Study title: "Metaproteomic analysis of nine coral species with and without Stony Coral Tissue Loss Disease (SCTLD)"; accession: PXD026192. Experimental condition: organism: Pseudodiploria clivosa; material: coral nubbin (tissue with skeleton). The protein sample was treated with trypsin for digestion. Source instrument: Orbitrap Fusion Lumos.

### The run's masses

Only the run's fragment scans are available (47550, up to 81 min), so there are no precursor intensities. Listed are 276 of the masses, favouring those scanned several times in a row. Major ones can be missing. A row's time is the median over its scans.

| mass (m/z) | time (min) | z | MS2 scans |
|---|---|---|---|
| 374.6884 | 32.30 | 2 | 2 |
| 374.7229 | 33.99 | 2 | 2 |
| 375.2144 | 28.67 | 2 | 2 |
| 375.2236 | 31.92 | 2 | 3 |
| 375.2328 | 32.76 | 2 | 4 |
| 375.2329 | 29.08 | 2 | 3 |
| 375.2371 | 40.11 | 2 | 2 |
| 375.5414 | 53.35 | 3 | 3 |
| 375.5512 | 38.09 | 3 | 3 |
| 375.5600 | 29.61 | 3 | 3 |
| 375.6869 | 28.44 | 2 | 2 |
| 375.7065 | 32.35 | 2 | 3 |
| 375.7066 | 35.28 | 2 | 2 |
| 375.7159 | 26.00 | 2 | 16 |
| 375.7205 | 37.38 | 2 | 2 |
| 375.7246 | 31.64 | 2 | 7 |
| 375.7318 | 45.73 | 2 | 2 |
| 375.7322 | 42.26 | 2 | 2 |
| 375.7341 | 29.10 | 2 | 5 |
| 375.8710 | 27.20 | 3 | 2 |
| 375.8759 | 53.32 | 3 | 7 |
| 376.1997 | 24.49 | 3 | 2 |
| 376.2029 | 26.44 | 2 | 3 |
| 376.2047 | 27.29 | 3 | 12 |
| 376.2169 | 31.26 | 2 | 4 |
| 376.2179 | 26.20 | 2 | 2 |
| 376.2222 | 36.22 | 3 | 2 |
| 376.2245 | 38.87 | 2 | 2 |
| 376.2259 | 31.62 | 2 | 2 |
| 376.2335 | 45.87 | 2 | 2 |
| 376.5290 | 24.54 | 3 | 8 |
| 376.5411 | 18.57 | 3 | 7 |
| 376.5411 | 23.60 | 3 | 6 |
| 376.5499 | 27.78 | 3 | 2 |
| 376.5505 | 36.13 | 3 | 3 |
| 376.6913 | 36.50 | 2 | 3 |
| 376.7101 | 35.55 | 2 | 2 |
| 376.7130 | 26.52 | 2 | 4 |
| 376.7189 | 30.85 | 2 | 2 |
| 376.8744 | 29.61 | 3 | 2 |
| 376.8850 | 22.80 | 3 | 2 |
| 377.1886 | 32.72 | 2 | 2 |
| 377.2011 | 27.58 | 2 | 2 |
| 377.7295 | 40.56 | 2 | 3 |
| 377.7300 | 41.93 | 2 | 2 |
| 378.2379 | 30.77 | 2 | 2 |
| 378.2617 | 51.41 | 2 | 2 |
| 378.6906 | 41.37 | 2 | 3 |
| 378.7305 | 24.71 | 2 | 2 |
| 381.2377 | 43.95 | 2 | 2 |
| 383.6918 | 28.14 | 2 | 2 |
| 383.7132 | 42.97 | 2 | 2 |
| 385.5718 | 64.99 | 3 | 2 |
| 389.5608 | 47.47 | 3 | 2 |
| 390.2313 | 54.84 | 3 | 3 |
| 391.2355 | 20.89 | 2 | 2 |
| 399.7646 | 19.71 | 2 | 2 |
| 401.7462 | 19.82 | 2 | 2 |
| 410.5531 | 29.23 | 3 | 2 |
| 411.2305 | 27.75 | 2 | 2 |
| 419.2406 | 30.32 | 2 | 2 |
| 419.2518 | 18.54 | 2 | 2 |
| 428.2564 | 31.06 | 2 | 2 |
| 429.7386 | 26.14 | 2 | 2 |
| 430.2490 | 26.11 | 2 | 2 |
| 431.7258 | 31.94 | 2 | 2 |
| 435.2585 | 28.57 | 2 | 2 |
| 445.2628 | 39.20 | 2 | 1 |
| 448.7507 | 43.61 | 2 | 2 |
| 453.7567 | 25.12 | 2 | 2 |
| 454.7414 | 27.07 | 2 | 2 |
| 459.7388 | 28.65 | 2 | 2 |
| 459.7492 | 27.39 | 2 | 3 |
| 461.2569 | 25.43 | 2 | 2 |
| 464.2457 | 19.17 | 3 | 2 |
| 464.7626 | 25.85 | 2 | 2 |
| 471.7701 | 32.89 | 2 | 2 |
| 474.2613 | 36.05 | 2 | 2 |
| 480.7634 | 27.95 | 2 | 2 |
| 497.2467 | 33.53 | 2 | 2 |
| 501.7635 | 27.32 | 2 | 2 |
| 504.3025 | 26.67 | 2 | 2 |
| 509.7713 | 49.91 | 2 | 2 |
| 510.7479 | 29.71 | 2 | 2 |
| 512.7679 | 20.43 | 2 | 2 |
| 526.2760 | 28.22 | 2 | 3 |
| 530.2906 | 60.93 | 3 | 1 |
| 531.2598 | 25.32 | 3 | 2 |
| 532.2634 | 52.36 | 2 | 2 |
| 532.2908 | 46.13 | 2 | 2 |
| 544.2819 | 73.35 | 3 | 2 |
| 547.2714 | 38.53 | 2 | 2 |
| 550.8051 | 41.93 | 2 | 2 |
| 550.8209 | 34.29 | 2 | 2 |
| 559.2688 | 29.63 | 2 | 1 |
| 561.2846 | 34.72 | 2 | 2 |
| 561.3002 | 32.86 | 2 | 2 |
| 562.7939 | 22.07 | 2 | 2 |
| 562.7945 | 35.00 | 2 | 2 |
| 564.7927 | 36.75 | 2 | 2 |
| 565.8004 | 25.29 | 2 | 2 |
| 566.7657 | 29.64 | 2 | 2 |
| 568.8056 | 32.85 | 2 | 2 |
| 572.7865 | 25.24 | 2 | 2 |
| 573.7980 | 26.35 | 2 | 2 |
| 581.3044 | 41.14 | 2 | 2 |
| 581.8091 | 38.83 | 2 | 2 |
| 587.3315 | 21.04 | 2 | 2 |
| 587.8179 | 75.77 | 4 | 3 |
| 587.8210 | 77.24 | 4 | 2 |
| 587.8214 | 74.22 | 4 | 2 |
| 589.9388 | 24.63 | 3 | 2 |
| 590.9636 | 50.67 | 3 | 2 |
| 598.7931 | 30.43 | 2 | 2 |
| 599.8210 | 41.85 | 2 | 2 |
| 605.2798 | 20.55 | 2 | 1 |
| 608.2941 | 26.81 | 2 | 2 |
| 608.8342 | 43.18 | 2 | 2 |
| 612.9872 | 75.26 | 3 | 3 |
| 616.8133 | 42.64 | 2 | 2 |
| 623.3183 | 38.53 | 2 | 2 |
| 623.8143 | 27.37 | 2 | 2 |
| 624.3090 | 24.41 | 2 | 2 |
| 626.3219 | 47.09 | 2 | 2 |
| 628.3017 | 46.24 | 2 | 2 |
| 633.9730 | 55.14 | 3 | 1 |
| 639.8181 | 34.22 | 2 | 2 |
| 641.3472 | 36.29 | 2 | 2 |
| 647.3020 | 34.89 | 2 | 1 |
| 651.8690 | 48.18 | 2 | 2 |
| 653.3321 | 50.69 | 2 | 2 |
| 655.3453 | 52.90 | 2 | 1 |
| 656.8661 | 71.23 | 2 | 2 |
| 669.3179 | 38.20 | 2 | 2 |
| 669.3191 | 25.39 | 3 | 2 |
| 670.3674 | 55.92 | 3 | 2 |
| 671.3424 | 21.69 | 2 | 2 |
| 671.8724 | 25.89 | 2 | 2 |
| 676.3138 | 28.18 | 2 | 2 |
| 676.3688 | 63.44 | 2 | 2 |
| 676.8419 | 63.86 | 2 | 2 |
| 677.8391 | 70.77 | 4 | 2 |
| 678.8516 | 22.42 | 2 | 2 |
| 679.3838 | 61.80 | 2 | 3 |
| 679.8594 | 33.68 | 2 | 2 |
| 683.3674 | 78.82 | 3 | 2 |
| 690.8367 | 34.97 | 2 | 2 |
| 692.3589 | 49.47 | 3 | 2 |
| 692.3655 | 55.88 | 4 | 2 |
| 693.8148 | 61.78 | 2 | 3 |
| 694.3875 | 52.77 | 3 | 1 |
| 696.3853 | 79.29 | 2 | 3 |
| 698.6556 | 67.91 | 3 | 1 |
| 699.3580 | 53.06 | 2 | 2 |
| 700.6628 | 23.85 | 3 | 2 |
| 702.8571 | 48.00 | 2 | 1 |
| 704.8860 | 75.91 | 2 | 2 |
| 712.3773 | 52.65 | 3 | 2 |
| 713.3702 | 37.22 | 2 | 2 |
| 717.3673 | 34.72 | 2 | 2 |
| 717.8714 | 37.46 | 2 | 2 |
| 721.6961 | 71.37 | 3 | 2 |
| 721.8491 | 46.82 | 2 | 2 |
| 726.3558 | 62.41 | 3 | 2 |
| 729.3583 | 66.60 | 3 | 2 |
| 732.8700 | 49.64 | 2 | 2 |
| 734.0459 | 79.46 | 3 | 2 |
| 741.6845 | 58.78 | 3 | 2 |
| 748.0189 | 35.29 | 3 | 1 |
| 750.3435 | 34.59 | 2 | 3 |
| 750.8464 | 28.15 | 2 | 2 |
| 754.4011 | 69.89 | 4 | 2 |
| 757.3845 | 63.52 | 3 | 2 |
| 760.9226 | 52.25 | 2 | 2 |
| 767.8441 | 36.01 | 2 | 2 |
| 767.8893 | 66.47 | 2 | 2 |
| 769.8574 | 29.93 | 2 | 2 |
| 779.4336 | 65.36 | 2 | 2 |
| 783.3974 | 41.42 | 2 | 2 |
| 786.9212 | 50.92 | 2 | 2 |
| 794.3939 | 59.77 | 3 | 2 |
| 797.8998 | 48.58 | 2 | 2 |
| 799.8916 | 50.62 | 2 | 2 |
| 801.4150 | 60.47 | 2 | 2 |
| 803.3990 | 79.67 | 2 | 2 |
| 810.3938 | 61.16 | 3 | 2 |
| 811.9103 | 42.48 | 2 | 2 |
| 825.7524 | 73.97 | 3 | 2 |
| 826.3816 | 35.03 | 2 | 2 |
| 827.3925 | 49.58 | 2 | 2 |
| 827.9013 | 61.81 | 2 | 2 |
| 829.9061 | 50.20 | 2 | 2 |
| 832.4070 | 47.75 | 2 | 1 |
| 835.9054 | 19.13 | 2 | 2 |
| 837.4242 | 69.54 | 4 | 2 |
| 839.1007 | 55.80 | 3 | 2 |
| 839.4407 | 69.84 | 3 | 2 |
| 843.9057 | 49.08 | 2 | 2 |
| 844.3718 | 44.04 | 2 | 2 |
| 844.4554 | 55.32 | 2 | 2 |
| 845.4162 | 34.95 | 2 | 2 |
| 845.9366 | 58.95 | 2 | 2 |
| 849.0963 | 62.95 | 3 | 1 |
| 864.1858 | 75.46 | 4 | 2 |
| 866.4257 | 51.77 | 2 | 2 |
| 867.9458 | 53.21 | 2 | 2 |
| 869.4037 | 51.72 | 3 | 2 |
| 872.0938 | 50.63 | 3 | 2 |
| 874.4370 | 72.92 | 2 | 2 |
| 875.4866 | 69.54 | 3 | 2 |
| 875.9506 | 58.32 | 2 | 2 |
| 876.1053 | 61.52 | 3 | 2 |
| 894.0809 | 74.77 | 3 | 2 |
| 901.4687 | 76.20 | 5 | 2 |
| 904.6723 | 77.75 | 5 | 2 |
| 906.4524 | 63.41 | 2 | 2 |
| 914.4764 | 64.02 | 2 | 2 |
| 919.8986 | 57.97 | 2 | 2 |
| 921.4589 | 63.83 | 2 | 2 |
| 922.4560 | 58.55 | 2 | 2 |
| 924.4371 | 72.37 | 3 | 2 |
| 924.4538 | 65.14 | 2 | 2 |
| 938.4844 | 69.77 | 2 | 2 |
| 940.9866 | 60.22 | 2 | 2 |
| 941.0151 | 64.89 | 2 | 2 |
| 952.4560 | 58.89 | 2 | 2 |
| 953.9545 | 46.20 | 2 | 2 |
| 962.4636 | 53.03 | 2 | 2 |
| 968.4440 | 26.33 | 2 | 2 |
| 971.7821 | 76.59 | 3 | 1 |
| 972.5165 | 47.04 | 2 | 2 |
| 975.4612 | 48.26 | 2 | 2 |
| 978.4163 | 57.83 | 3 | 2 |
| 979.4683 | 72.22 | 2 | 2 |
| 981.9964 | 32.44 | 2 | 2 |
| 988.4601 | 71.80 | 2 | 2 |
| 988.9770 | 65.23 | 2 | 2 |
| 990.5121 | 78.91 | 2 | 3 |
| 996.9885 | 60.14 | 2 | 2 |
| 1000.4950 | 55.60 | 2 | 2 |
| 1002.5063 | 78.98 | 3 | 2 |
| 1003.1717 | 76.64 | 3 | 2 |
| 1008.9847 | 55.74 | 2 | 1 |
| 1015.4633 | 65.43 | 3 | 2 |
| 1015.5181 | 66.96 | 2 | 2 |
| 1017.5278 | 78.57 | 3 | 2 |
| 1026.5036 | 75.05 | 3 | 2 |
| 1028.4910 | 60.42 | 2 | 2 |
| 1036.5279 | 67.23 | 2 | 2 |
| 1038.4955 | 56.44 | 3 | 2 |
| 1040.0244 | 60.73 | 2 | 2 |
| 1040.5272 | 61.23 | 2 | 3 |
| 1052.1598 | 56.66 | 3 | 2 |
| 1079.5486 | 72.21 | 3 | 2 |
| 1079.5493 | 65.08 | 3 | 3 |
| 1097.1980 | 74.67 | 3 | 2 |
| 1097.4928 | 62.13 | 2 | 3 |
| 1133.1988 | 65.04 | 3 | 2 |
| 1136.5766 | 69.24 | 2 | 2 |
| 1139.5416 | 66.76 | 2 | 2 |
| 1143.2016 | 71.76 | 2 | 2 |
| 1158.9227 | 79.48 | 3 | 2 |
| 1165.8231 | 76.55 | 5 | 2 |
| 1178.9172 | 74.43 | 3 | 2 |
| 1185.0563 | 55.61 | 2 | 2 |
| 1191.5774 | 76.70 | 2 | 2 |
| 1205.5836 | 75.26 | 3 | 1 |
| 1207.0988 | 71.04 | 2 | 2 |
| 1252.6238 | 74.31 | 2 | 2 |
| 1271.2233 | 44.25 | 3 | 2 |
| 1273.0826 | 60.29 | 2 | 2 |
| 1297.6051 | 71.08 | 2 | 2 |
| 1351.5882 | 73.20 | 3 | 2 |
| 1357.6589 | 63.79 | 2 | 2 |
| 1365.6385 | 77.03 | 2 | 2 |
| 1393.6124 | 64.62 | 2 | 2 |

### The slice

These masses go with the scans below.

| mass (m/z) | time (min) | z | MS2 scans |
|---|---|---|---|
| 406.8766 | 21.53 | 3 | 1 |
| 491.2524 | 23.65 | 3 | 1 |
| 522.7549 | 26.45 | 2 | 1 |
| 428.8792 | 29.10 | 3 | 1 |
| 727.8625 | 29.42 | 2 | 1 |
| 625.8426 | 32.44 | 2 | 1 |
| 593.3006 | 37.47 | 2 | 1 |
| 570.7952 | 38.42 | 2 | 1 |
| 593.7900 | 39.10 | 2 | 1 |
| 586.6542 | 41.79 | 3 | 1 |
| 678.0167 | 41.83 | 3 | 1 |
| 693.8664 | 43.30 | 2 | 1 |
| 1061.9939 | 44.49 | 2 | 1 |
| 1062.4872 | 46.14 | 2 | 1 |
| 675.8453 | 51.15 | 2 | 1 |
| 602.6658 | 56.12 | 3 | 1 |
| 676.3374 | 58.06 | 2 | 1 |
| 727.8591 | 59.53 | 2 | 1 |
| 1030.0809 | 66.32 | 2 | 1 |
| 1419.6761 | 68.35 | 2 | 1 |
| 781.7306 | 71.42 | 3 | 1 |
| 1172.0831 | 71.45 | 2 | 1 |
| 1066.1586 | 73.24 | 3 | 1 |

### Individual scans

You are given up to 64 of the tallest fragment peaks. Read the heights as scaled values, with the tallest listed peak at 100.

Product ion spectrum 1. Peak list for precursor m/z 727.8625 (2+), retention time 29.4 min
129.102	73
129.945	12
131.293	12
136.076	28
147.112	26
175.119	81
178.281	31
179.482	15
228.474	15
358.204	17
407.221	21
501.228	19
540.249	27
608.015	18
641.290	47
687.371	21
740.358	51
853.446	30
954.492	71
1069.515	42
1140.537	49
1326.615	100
Top hit: KGEAN(+0.98)TIVTSYN(+0.98)R (99%)
Fragment matches: 175.119: y1 | 540.249: y4 | 641.290: y5 | 740.358: y6 | 853.446: y7 | 954.492: y8 | 1069.515: y9 | 1140.537: y10 | 1326.615: y12 | 501.228: b5 | 136.076: Imm-Y

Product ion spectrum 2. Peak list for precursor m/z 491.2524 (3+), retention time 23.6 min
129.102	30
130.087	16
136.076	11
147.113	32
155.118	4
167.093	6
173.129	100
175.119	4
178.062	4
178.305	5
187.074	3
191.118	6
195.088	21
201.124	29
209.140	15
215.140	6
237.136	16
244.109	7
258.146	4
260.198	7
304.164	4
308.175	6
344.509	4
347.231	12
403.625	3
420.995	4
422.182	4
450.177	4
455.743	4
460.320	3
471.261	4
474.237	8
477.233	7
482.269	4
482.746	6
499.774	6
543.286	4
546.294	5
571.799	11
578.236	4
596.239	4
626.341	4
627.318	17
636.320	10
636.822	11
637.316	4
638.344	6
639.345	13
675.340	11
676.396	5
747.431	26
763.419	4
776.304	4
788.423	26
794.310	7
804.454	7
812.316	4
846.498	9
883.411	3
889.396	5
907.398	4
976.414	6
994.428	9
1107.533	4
Top hit: TVEGSGHQESISIK (99%)
Fragment matches: 147.113: y1 | 260.198: y2 | 347.231: y3 | 460.320: y4 | 676.396: y6 | 804.454: y7 | 471.261: y8 2+ | 499.774: y9 2+ | 543.286: y10 2+ | 571.799: y11 2+ | 636.320: y12 2+ | 201.124: b2 | 129.102: y1-H2O | 130.087: y1-NH3 | 627.318: y12-H2O 2+ | 907.398: b9-H2O | 994.428: b10-H2O | 1107.533: b11-H2O | 173.129: a2 | 167.093: internal-GH-CO | 187.074: internal-EG | 195.088: internal-GH | 636.822: y12 2+ isotope

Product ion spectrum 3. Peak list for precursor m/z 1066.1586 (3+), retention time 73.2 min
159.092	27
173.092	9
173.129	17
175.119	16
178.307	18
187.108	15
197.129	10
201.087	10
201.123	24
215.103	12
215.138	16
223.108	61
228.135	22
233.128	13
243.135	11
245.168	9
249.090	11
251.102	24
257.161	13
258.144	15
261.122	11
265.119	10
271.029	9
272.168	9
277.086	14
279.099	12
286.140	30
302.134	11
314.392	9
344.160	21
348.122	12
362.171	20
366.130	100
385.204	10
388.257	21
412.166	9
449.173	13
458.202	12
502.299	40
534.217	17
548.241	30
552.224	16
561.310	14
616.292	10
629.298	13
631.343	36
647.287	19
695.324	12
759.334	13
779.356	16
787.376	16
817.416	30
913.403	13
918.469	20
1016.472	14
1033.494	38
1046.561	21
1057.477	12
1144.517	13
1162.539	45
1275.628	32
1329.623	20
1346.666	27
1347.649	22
Top hit: SYN(+0.98)VSINPYTWFTM(+15.99)EALEDTWENLQK (98%)
Fragment matches: 388.257: y3 | 502.299: y4 | 631.343: y5 | 817.416: y6 | 918.469: y7 | 1033.494: y8 | 1162.539: y9 | 1275.628: y10 | 1346.666: y11 | 251.102: b2 | 366.130: b3 | 552.224: b5 | 779.356: b7 | 257.161: y2-H2O | 258.144: y2-NH3 | 243.135: y4-NH3 2+ | 1016.472: y8-NH3 | 1144.517: y9-H2O | 629.298: y10-H2O 2+ | 1329.623: y11-NH3 | 348.122: b3-H2O | 534.217: b5-H2O | 223.108: a2 | 173.092: internal-EA-CO | 173.129: internal-SI-CO | 187.108: internal-VS | 201.087: internal-EA | 201.123: internal-SI | 215.103: internal-N(+0.98)V | 228.135: internal-IN | 233.128: internal-PY-CO | 249.090: internal-TM(+15.99) | 261.122: internal-PY | 265.119: internal-YT | 277.086: internal-M(+15.99)E | 279.099: internal-YN(+0.98) | 302.134: internal-N(+0.98)VS | 344.160: internal-PYT-H2O | 362.171: internal-PYT | 449.173: internal-TM(+15.99)EA | 695.324: internal-PYTWF | 159.092: Imm-W

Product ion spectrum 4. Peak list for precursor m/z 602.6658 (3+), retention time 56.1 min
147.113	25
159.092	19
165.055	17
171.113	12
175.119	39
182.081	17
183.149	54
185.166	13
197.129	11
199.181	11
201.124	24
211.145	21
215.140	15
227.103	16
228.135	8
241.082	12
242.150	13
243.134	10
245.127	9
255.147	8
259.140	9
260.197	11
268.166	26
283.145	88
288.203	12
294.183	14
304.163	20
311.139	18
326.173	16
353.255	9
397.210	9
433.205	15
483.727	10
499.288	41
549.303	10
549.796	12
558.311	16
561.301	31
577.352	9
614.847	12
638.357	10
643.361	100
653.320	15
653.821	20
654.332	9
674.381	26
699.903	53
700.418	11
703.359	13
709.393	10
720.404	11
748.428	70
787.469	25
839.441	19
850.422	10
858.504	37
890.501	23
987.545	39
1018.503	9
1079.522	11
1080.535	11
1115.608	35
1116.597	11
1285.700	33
Top hit: YFPLGLQEALLKEER (99%)
Fragment matches: 175.119: y1 | 304.163: y2 | 433.205: y3 | 561.301: y4 | 674.381: y5 | 787.469: y6 | 858.504: y7 | 987.545: y8 | 1115.608: y9 | 558.311: y9 2+ | 614.847: y10 2+ | 1285.700: y11 | 643.361: y11 2+ | 699.903: y12 2+ | 748.428: y13 2+ | 499.288: y13 3+ | 311.139: b2 | 549.303: y9-H2O 2+ | 549.796: y9-NH3 2+ | 283.145: a2 | 171.113: internal-LG | 183.149: internal-PL-CO | 211.145: internal-PL | 242.150: internal-LQ | 245.127: internal-FP | 268.166: internal-PLG

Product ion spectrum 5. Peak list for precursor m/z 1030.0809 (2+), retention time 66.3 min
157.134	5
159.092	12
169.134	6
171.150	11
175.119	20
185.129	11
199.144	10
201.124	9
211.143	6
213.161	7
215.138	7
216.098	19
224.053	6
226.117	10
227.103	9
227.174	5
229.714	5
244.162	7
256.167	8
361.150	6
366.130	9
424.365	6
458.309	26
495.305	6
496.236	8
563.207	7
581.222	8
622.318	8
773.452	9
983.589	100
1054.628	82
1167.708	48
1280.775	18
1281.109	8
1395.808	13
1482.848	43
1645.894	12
Top hit: VVSQYSN(+0.98)LLAPITVDAVLR (99%)
Fragment matches: 175.119: y1 | 458.309: y4 | 773.452: y7 | 983.589: y9 | 1054.628: y10 | 1167.708: y11 | 1395.808: y13 | 1482.848: y14 | 199.144: b2 | 171.150: a2 | 157.134: internal-LA-CO | 185.129: internal-LA | 201.124: internal-TV | 211.143: internal-PI | 213.161: internal-VL | 215.138: internal-IT | 216.098: internal-SQ | 227.174: internal-LL | 366.130: internal-YSN(+0.98)

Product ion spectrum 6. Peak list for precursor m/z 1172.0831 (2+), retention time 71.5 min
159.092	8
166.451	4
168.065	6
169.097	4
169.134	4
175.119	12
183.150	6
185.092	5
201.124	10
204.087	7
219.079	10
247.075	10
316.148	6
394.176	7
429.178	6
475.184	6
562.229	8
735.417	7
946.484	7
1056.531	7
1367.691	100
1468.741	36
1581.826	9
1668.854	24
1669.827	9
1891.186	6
Top hit: DMIDSLSLTPATAYETFAAVAR (90%)
Fragment matches: 175.119: y1 | 735.417: y7 | 1367.691: y13 | 1468.741: y14 | 1581.826: y15 | 1668.854: y16 | 247.075: b2 | 475.184: b4 | 219.079: a2 | 169.097: internal-PA | 201.124: internal-SL | 316.148: internal-IDS

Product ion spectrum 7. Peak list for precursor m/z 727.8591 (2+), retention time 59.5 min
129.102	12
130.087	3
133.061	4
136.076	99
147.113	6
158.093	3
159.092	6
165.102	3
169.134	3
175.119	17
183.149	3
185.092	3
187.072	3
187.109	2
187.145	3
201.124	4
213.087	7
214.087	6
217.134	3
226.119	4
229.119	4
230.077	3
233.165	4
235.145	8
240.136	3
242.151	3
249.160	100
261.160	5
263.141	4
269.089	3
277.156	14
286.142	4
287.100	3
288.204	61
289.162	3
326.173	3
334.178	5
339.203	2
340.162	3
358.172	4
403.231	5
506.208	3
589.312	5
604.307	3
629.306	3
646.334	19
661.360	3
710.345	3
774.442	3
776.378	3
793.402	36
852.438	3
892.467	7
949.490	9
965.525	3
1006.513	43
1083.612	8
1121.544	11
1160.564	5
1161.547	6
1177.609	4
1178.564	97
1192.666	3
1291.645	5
Top hit: YIGDGGVFGWDLR (99%)
Fragment matches: 175.119: y1 | 288.204: y2 | 403.231: y3 | 589.312: y4 | 646.334: y5 | 793.402: y6 | 892.467: y7 | 949.490: y8 | 1006.513: y9 | 1121.544: y10 | 1178.564: y11 | 1291.645: y12 | 277.156: b2 | 334.178: b3 | 158.093: y1-NH3 | 629.306: y5-NH3 | 776.378: y6-NH3 | 1161.547: y11-NH3 | 249.160: a2 | 201.124: internal-DL-CO | 229.119: internal-DL | 230.077: internal-GDG | 286.142: internal-IGD | 287.100: internal-GDGG | 506.208: internal-FGWD | 136.076: Imm-Y | 159.092: Imm-W

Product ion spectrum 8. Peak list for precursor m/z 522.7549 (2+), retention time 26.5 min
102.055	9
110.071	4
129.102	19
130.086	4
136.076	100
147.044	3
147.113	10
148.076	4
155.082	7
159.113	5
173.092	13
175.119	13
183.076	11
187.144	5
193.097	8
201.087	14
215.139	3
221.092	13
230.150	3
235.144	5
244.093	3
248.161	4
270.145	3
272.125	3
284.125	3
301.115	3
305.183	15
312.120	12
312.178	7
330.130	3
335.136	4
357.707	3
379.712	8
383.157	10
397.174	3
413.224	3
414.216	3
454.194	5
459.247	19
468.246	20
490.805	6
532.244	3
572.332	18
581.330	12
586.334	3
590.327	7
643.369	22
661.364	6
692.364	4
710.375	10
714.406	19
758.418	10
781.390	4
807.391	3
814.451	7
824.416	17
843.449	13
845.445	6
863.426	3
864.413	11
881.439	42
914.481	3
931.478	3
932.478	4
Top hit: YGNELYGTK (99%)
Fragment matches: 147.113: y1 | 248.161: y2 | 305.183: y3 | 468.246: y4 | 581.330: y5 | 710.375: y6 | 824.416: y7 | 881.439: y8 | 221.092: b2 | 335.136: b3 | 129.102: y1-H2O | 130.086: y1-NH3 | 230.150: y2-H2O | 692.364: y6-H2O | 807.391: y7-NH3 | 863.426: y8-H2O | 864.413: y8-NH3 | 193.097: a2 | 244.093: internal-NE | 301.115: internal-GNE | 102.055: Imm-E | 136.076: Imm-Y

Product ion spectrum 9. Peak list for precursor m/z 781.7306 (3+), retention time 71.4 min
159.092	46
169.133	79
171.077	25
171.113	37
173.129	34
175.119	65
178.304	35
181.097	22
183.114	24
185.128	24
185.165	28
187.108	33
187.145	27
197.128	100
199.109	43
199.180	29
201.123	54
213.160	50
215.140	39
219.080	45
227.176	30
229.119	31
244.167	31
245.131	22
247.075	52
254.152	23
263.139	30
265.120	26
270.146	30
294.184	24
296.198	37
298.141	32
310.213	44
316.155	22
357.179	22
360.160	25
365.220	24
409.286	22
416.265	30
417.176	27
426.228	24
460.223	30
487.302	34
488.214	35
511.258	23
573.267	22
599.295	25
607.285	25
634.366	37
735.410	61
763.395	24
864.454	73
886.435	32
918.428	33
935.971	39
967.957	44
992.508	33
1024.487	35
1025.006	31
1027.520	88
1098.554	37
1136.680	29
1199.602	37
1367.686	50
Same neutral mass as scan 6, at another charge and at about the same time. Shared peaks include scan 6's b2, y1, y7 and y13.
Top hit: DMIDSLSLTPATAYETFAAVAR (90%)
Fragment matches: 175.119: y1 | 416.265: y4 | 487.302: y5 | 634.366: y6 | 735.410: y7 | 864.454: y8 | 1027.520: y9 | 1098.554: y10 | 1199.602: y11 | 1367.686: y13 | 992.508: y19 2+ | 247.075: b2 | 360.160: b3 | 219.080: a2 | 270.146: internal-TPA

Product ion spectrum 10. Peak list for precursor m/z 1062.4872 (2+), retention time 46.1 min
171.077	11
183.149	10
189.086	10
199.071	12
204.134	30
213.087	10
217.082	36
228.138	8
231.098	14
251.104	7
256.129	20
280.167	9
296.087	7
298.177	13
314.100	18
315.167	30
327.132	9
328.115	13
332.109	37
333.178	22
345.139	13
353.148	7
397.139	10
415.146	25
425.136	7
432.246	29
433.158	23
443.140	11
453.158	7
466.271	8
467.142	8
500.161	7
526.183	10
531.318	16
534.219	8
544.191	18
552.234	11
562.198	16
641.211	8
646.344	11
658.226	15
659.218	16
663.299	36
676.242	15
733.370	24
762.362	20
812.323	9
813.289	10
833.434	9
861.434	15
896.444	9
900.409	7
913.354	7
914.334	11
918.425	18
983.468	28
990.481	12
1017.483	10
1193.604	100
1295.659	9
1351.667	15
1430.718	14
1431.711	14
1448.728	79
Top hit: TDDTENPGTPLSYSN(+0.98)IVDGK (98%)
Fragment matches: 204.134: y2 | 531.318: y5 | 646.344: y6 | 733.370: y7 | 896.444: y8 | 983.468: y9 | 1193.604: y11 | 1351.667: y13 | 1448.728: y14 | 217.082: b2 | 332.109: b3 | 433.158: b4 | 562.198: b5 | 676.242: b6 | 1430.718: y14-H2O | 1431.711: y14-NH3 | 199.071: b2-H2O | 314.100: b3-H2O | 415.146: b4-H2O | 544.191: b5-H2O | 658.226: b6-H2O | 659.218: b6-NH3 | 813.289: b8-NH3 | 913.354: b9-H2O | 914.334: b9-NH3 | 189.086: a2 | 213.087: internal-TE-H2O | 231.098: internal-TE | 251.104: internal-SY | 256.129: internal-PGT | 280.167: internal-PLS-H2O | 298.177: internal-PLS | 327.132: internal-TEN-H2O | 345.139: internal-TEN | 663.299: internal-PLSYSN(+0.98)

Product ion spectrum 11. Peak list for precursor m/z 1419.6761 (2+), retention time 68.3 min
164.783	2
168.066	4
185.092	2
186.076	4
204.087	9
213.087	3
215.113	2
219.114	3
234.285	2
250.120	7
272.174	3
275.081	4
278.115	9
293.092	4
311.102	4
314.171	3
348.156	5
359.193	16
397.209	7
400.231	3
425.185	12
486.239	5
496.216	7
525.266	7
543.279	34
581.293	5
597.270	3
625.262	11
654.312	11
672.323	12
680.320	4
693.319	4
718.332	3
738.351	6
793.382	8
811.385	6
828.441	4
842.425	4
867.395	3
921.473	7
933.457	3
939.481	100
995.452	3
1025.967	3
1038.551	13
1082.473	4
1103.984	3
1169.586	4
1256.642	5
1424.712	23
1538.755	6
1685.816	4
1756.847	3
Top hit: NYFAEIEQSAFNPASMVPGIEPSPDK (99%)
Fragment matches: 359.193: y3 | 543.279: y5 | 672.323: y6 | 842.425: y8 | 939.481: y9 | 1038.551: y10 | 1169.586: y11 | 1256.642: y12 | 1424.712: y14 | 1538.755: y15 | 1685.816: y16 | 1756.847: y17 | 278.115: b2 | 425.185: b3 | 496.216: b4 | 625.262: b5 | 738.351: b6 | 867.395: b7 | 995.452: b8 | 1082.473: b9 | 525.266: y5-H2O | 654.312: y6-H2O | 921.473: y9-H2O | 250.120: a2 | 597.270: a5 | 185.092: internal-PS | 213.087: internal-PD | 219.114: internal-FA | 314.171: internal-AEI | 348.156: internal-FAE | 397.209: internal-PGIE | 486.239: internal-PASMV | 581.293: internal-PGIEPS

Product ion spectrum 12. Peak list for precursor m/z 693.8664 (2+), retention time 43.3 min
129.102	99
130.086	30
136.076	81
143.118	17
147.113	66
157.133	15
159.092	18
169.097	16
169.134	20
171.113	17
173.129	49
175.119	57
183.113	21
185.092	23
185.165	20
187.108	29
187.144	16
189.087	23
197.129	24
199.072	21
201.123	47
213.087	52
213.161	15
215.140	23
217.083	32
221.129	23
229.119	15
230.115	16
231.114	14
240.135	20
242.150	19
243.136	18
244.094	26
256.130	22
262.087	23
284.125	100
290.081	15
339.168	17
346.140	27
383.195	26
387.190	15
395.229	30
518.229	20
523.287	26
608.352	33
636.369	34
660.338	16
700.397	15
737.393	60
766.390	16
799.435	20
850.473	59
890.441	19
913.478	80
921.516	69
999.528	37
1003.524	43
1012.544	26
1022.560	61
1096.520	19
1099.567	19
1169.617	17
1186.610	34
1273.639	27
Top hit: DTFTALEAAYKR picked at isotope +1 (90%)
Fragment matches: 175.119: y1 | 608.352: y5 | 737.393: y6 | 850.473: y7 | 921.516: y8 | 1022.560: y9 | 1169.617: y10 | 217.083: b2 | 199.072: b2-H2O | 346.140: b3-H2O | 518.229: b5-H2O | 189.087: a2 | 136.076: Imm-Y

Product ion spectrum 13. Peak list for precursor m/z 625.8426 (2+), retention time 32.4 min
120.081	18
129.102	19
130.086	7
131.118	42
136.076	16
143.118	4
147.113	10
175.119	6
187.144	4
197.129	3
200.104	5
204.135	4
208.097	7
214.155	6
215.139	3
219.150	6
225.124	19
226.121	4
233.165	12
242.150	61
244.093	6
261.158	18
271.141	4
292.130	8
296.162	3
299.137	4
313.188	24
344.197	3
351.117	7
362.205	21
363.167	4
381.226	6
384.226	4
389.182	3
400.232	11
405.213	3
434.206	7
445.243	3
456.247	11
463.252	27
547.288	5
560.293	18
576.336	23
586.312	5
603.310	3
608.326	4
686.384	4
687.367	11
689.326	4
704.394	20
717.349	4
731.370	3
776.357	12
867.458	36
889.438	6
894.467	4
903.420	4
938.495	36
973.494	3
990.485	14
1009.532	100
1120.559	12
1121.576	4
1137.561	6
Top hit: LQAAYQLTTGGK (99%)
Fragment matches: 147.113: y1 | 204.135: y2 | 261.158: y3 | 362.205: y4 | 463.252: y5 | 576.336: y6 | 704.394: y7 | 867.458: y8 | 938.495: y9 | 1009.532: y10 | 242.150: b2 | 313.188: b3 | 384.226: b4 | 547.288: b5 | 129.102: y1-H2O | 130.086: y1-NH3 | 344.197: y4-H2O | 445.243: y5-H2O | 686.384: y7-H2O | 687.367: y7-NH3 | 1120.559: y11-NH3 | 560.293: y11-H2O 2+ | 225.124: b2-NH3 | 296.162: b3-NH3 | 973.494: b9-NH3 | 214.155: a2 | 187.144: internal-LT-CO | 197.129: internal-LT-H2O | 200.104: internal-QA | 215.139: internal-LT | 271.141: internal-QAA | 292.130: internal-YQ | 363.167: internal-AYQ | 405.213: internal-YQL | 434.206: internal-QAAY | 136.076: Imm-Y

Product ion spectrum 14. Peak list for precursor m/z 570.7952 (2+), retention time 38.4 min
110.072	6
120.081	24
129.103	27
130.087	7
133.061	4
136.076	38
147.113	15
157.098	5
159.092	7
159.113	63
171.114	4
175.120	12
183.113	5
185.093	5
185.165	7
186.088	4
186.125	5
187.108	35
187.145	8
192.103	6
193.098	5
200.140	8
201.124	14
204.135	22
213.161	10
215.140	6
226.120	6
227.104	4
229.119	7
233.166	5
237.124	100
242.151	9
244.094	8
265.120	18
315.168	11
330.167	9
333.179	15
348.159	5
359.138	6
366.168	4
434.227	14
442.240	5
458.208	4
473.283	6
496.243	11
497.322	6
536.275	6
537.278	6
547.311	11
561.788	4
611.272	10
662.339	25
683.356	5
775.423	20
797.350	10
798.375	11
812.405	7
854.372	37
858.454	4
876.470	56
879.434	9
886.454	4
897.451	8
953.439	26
Top hit: TYTLDLTEGK (99%)
Fragment matches: 147.113: y1 | 204.135: y2 | 333.179: y3 | 434.227: y4 | 547.311: y5 | 662.339: y6 | 775.423: y7 | 876.470: y8 | 265.120: b2 | 366.168: b3 | 129.103: y1-H2O | 130.087: y1-NH3 | 186.125: y2-H2O | 187.108: y2-NH3 | 315.168: y3-H2O | 858.454: y8-H2O | 348.159: b3-H2O | 237.124: a2 | 561.788: precursor-H2O 2+ | 187.145: internal-TL-CO | 201.124: internal-LD-CO | 215.140: internal-TL | 229.119: internal-LD | 330.167: internal-TLD | 136.076: Imm-Y

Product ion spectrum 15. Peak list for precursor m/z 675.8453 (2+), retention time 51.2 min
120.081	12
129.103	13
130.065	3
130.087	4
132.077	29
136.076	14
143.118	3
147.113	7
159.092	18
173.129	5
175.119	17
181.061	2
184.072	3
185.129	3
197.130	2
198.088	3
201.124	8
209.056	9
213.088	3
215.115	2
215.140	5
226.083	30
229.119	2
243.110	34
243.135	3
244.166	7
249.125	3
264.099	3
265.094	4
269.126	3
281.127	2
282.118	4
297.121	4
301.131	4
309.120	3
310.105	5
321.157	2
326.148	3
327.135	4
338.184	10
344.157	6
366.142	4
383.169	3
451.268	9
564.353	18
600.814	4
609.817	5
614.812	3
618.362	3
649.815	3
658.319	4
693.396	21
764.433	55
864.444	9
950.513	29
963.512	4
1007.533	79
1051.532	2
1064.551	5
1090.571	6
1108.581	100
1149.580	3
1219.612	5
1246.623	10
Top hit: NQTGWAELLYR (99%)
Fragment matches: 175.119: y1 | 338.184: y2 | 451.268: y3 | 564.353: y4 | 693.396: y5 | 764.433: y6 | 950.513: y7 | 1007.533: y8 | 1108.581: y9 | 243.110: b2 | 344.157: b3 | 321.157: y2-NH3 | 1090.571: y9-H2O | 1219.612: y10-NH3 | 609.817: y10-H2O 2+ | 226.083: b2-NH3 | 326.148: b3-H2O | 327.135: b3-NH3 | 383.169: b4-H2O | 215.115: a2 | 215.140: internal-EL-CO | 243.135: internal-EL | 136.076: Imm-Y | 159.092: Imm-W

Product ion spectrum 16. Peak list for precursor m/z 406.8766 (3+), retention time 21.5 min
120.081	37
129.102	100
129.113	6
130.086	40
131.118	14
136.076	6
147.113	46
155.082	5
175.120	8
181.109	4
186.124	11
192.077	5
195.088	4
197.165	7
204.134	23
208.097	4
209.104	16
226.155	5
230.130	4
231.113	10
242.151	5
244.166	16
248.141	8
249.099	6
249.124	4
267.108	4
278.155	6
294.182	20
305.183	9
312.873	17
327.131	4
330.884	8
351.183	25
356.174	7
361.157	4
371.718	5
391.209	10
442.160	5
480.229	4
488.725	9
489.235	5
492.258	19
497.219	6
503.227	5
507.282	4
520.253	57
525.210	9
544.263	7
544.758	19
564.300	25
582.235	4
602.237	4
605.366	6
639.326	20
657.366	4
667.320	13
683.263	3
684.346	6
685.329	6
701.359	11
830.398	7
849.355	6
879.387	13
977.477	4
Top hit: IQFEHGTTTGK (99%)
Fragment matches: 147.113: y1 | 204.134: y2 | 305.183: y3 | 507.282: y5 | 564.300: y6 | 701.359: y7 | 351.183: y7 2+ | 830.398: y8 | 977.477: y9 | 489.235: y9 2+ | 242.151: b2 | 129.102: y1-H2O | 130.086: y1-NH3 | 186.124: y2-H2O | 480.229: y9-H2O 2+ | 544.263: y10-H2O 2+ | 544.758: y10-NH3 2+ | 120.081: Imm-F

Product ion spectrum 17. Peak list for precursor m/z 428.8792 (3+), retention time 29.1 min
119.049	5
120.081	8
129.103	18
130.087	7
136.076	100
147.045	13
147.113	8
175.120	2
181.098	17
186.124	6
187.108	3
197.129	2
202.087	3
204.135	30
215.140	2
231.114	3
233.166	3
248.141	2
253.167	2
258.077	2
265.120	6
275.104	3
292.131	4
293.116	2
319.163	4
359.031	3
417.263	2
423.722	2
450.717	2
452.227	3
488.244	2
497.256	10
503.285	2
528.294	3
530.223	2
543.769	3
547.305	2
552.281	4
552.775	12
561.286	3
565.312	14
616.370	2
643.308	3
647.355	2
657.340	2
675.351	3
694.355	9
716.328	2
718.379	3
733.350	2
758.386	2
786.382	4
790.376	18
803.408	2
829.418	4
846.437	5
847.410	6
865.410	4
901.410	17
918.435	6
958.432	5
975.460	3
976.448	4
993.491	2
Top hit: YQFLREEDGK (99%)
Fragment matches: 147.113: y1 | 204.135: y2 | 319.163: y3 | 733.350: y6 | 846.437: y7 | 423.722: y7 2+ | 497.256: y8 2+ | 561.286: y9 2+ | 292.131: b2 | 552.281: b4 | 129.103: y1-H2O | 130.087: y1-NH3 | 186.124: y2-H2O | 187.108: y2-NH3 | 716.328: y6-NH3 | 552.775: y9-NH3 2+ | 275.104: b2-NH3 | 417.263: internal-FLR | 530.223: internal-REED | 120.081: Imm-F | 136.076: Imm-Y

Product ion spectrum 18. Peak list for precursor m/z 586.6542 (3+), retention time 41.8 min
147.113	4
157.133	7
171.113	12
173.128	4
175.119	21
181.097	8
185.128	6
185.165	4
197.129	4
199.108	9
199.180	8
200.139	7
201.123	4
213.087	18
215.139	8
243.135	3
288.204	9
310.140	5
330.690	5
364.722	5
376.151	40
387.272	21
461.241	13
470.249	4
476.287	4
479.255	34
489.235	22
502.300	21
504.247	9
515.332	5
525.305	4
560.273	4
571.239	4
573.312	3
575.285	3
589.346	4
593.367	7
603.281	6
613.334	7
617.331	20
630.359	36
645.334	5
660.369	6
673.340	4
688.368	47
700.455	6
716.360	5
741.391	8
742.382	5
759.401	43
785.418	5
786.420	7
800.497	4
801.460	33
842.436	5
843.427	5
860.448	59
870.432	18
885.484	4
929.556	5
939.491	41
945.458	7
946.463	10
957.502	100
Top hit: IAKPDYLPTEQDVLR (99%)
Fragment matches: 175.119: y1 | 288.204: y2 | 387.272: y3 | 502.300: y4 | 630.359: y5 | 759.401: y6 | 860.448: y7 | 957.502: y8 | 479.255: y8 2+ | 617.331: y10 2+ | 185.128: b2 | 525.305: b5 | 688.368: b6 | 801.460: b7 | 613.334: y5-NH3 | 741.391: y6-H2O | 742.382: y6-NH3 | 842.436: y7-H2O | 843.427: y7-NH3 | 939.491: y8-H2O | 470.249: y8-H2O 2+ | 197.129: b4-NH3 2+ | 157.133: a2 | 660.369: a6 | 171.113: internal-PT-CO | 181.097: internal-PT-H2O | 199.108: internal-PT | 200.139: internal-AK | 213.087: internal-PD | 376.151: internal-PDY | 489.235: internal-PDYL | 504.247: internal-KPDY | 571.239: internal-PTEQD

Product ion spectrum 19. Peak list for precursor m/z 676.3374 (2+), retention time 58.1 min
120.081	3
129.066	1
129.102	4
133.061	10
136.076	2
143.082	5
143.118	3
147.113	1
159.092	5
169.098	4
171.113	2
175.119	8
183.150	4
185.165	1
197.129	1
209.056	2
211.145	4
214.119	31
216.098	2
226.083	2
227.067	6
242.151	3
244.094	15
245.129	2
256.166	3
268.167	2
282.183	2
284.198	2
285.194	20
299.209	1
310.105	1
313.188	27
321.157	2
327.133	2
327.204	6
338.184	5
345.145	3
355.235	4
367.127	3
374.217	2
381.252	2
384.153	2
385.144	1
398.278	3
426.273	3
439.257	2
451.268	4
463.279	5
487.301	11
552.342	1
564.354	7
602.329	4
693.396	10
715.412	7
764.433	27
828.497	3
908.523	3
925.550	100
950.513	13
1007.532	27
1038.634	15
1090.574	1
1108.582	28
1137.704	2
Relative to scan 15, this peptide measures about 0.98 Da heavier. The peaks in common include scan 15's y2, y3, y4, y5, y6, y7, y8 and y9. Moved by the same mass: scan 15's b2 to 244.094, b3 to 345.145.
Top hit: N(+0.98)QTGWAELLYR (90%); NQ(+0.98)TGWAELLYR (10%)
Localization is not certain.
Fragment matches, taking the likeliest candidate: 175.119: y1 | 338.184: y2 | 451.268: y3 | 564.354: y4 | 693.396: y5 | 764.433: y6 | 950.513: y7 | 1007.532: y8 | 1108.582: y9 | 244.094: b2 | 345.145: b3 | 321.157: y2-NH3 | 1090.574: y9-H2O | 226.083: b2-H2O | 227.067: b2-NH3 | 327.133: b3-H2O | 384.153: b4-H2O | 216.098: a2 | 136.076: Imm-Y | 159.092: Imm-W

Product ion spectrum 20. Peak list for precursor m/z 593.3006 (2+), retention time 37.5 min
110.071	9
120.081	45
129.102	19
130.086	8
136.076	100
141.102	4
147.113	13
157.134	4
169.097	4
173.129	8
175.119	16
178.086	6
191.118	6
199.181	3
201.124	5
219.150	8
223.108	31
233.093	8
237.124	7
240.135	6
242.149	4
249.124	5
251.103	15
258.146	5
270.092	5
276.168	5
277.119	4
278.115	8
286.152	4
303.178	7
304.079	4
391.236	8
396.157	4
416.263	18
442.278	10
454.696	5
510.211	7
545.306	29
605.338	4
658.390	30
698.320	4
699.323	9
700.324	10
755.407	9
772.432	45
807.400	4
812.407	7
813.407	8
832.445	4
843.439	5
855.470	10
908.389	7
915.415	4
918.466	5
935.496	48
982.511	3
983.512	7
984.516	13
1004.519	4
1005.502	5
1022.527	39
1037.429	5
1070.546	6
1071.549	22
Top hit: YSYNLEIQR (99%)
Fragment matches: 175.119: y1 | 303.178: y2 | 416.263: y3 | 545.306: y4 | 658.390: y5 | 772.432: y6 | 935.496: y7 | 1022.527: y8 | 251.103: b2 | 286.152: y2-NH3 | 755.407: y6-NH3 | 918.466: y7-NH3 | 1004.519: y8-H2O | 1005.502: y8-NH3 | 233.093: b2-H2O | 396.157: b3-H2O | 223.108: a2 | 242.149: internal-IQ | 278.115: internal-YN | 136.076: Imm-Y

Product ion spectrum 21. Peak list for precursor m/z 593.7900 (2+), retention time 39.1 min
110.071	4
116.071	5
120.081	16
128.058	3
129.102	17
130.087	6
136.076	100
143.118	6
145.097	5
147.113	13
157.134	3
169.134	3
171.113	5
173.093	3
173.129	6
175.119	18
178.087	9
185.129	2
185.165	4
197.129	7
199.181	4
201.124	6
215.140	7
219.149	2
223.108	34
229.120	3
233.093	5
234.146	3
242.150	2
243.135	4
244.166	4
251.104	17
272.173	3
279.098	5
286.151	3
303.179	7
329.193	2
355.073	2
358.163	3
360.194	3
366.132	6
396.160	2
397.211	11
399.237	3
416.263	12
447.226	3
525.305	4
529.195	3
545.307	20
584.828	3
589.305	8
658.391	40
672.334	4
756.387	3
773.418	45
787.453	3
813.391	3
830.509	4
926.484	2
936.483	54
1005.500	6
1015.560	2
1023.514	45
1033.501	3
Compared with scan 20, the neutral mass is about 0.98 Da heavier. Recurring here: scan 20's b2, y1, y2, y3, y4 and y5. Moved by the same mass: scan 20's y6 to 773.418, y7 to 936.483, y8 to 1023.514.
Top hit: YSYN(+0.98)LEIQR (99%)
Fragment matches: 175.119: y1 | 303.179: y2 | 416.263: y3 | 545.307: y4 | 658.391: y5 | 773.418: y6 | 936.483: y7 | 1023.514: y8 | 251.104: b2 | 529.195: b4 | 286.151: y2-NH3 | 399.237: y3-NH3 | 756.387: y6-NH3 | 1005.500: y8-H2O | 233.093: b2-H2O | 396.160: b3-H2O | 223.108: a2 | 201.124: internal-N(+0.98)L-CO | 215.140: internal-LE-CO | 229.120: internal-N(+0.98)L | 242.150: internal-IQ | 243.135: internal-LE | 279.098: internal-YN(+0.98) | 358.163: internal-N(+0.98)LE | 366.132: internal-SYN(+0.98) | 136.076: Imm-Y

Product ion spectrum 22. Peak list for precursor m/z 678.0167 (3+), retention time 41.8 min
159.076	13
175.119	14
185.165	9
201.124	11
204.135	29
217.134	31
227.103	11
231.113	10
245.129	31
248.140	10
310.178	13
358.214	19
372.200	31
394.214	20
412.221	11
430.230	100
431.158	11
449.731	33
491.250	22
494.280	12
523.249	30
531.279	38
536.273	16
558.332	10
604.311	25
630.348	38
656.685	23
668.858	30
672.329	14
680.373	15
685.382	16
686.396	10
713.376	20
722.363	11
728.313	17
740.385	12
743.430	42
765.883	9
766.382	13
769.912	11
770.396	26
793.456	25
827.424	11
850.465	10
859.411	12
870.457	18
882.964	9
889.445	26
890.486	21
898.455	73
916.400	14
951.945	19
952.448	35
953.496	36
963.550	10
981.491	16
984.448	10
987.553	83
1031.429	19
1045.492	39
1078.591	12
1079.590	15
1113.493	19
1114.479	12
Top hit: ASGRPPFGQM(+15.99)PFIVTPEGK (99%)
Fragment matches: 204.135: y2 | 430.230: y4 | 531.279: y5 | 630.348: y6 | 743.430: y7 | 987.553: y9 | 494.280: y9 2+ | 159.076: b2 | 372.200: b4 | 713.376: b7 | 770.396: b8 | 898.455: b9 | 449.731: b9 2+ | 1045.492: b10 | 523.249: b10 2+ | 412.221: y4-H2O | 981.491: b10-CH4SO | 685.382: a7 | 870.457: a9 | 656.685: precursor-CH4SO 3+ | 201.124: internal-VT | 217.134: internal-PF-CO | 227.103: internal-PE | 245.129: internal-PF | 358.214: internal-PFI | 558.332: internal-PFIVT

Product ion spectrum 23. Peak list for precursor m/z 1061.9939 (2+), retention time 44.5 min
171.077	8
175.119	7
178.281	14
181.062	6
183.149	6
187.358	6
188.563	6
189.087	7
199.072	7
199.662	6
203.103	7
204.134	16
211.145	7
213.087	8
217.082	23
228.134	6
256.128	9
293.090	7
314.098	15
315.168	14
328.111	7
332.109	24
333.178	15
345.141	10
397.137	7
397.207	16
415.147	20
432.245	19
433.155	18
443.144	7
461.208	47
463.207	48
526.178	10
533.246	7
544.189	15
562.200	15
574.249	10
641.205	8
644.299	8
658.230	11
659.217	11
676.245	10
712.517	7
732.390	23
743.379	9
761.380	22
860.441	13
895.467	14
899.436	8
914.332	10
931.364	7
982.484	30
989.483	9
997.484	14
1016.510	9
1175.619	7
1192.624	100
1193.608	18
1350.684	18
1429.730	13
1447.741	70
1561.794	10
Against scan 10, the neutral mass is about 0.99 Da lighter. Recurring here: scan 10's b2, b3, b4, b5, b6 and y2. Moved by the same mass: scan 10's y7 to 732.390, y9 to 982.484, y11 to 1192.624, y13 to 1350.684, y14 to 1447.741.
Top hit: TDDTENPGTPLSYSNIVDGK (98%)
Fragment matches: 204.134: y2 | 732.390: y7 | 982.484: y9 | 1192.624: y11 | 1350.684: y13 | 1447.741: y14 | 1561.794: y15 | 217.082: b2 | 332.109: b3 | 433.155: b4 | 562.200: b5 | 676.245: b6 | 931.364: b9 | 1429.730: y14-H2O | 199.072: b2-H2O | 314.098: b3-H2O | 415.147: b4-H2O | 544.189: b5-H2O | 658.230: b6-H2O | 659.217: b6-NH3 | 914.332: b9-NH3 | 189.087: a2 | 183.149: internal-PL-CO | 211.145: internal-PL | 228.134: internal-NI | 256.128: internal-PGT | 315.168: internal-SNI | 345.141: internal-TEN

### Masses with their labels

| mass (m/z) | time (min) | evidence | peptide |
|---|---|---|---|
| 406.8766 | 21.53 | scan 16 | IQFEHGTTTGK |
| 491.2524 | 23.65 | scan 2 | TVEGSGHQESISIK |
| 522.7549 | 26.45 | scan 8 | YGNELYGTK |
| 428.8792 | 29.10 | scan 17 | YQFLREEDGK |
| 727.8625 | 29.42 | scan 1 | KGEAN(+0.98)TIVTSYN(+0.98)R |
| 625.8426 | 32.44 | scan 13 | LQAAYQLTTGGK |
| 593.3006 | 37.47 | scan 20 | YSYNLEIQR |
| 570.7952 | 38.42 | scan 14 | TYTLDLTEGK |
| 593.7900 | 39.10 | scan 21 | YSYN(+0.98)LEIQR |
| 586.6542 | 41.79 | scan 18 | IAKPDYLPTEQDVLR |
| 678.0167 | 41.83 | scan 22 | ASGRPPFGQM(+15.99)PFIVTPEGK |
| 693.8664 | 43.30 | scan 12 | DTFTALEAAYKR picked at isotope +1 |
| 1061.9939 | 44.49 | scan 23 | TDDTENPGTPLSYSNIVDGK |
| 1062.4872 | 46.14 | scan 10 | TDDTENPGTPLSYSN(+0.98)IVDGK |
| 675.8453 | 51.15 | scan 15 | NQTGWAELLYR |
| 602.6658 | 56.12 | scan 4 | YFPLGLQEALLKEER |
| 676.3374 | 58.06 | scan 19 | N(+0.98)QTGWAELLYR (site uncertain) |
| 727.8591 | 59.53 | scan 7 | YIGDGGVFGWDLR |
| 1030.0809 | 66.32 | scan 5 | VVSQYSN(+0.98)LLAPITVDAVLR |
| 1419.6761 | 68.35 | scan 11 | NYFAEIEQSAFNPASMVPGIEPSPDK |
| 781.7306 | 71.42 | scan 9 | DMIDSLSLTPATAYETFAAVAR |
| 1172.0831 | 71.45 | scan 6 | DMIDSLSLTPATAYETFAAVAR |
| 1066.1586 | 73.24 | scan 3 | SYN(+0.98)VSINPYTWFTM(+15.99)EALEDTWENLQK |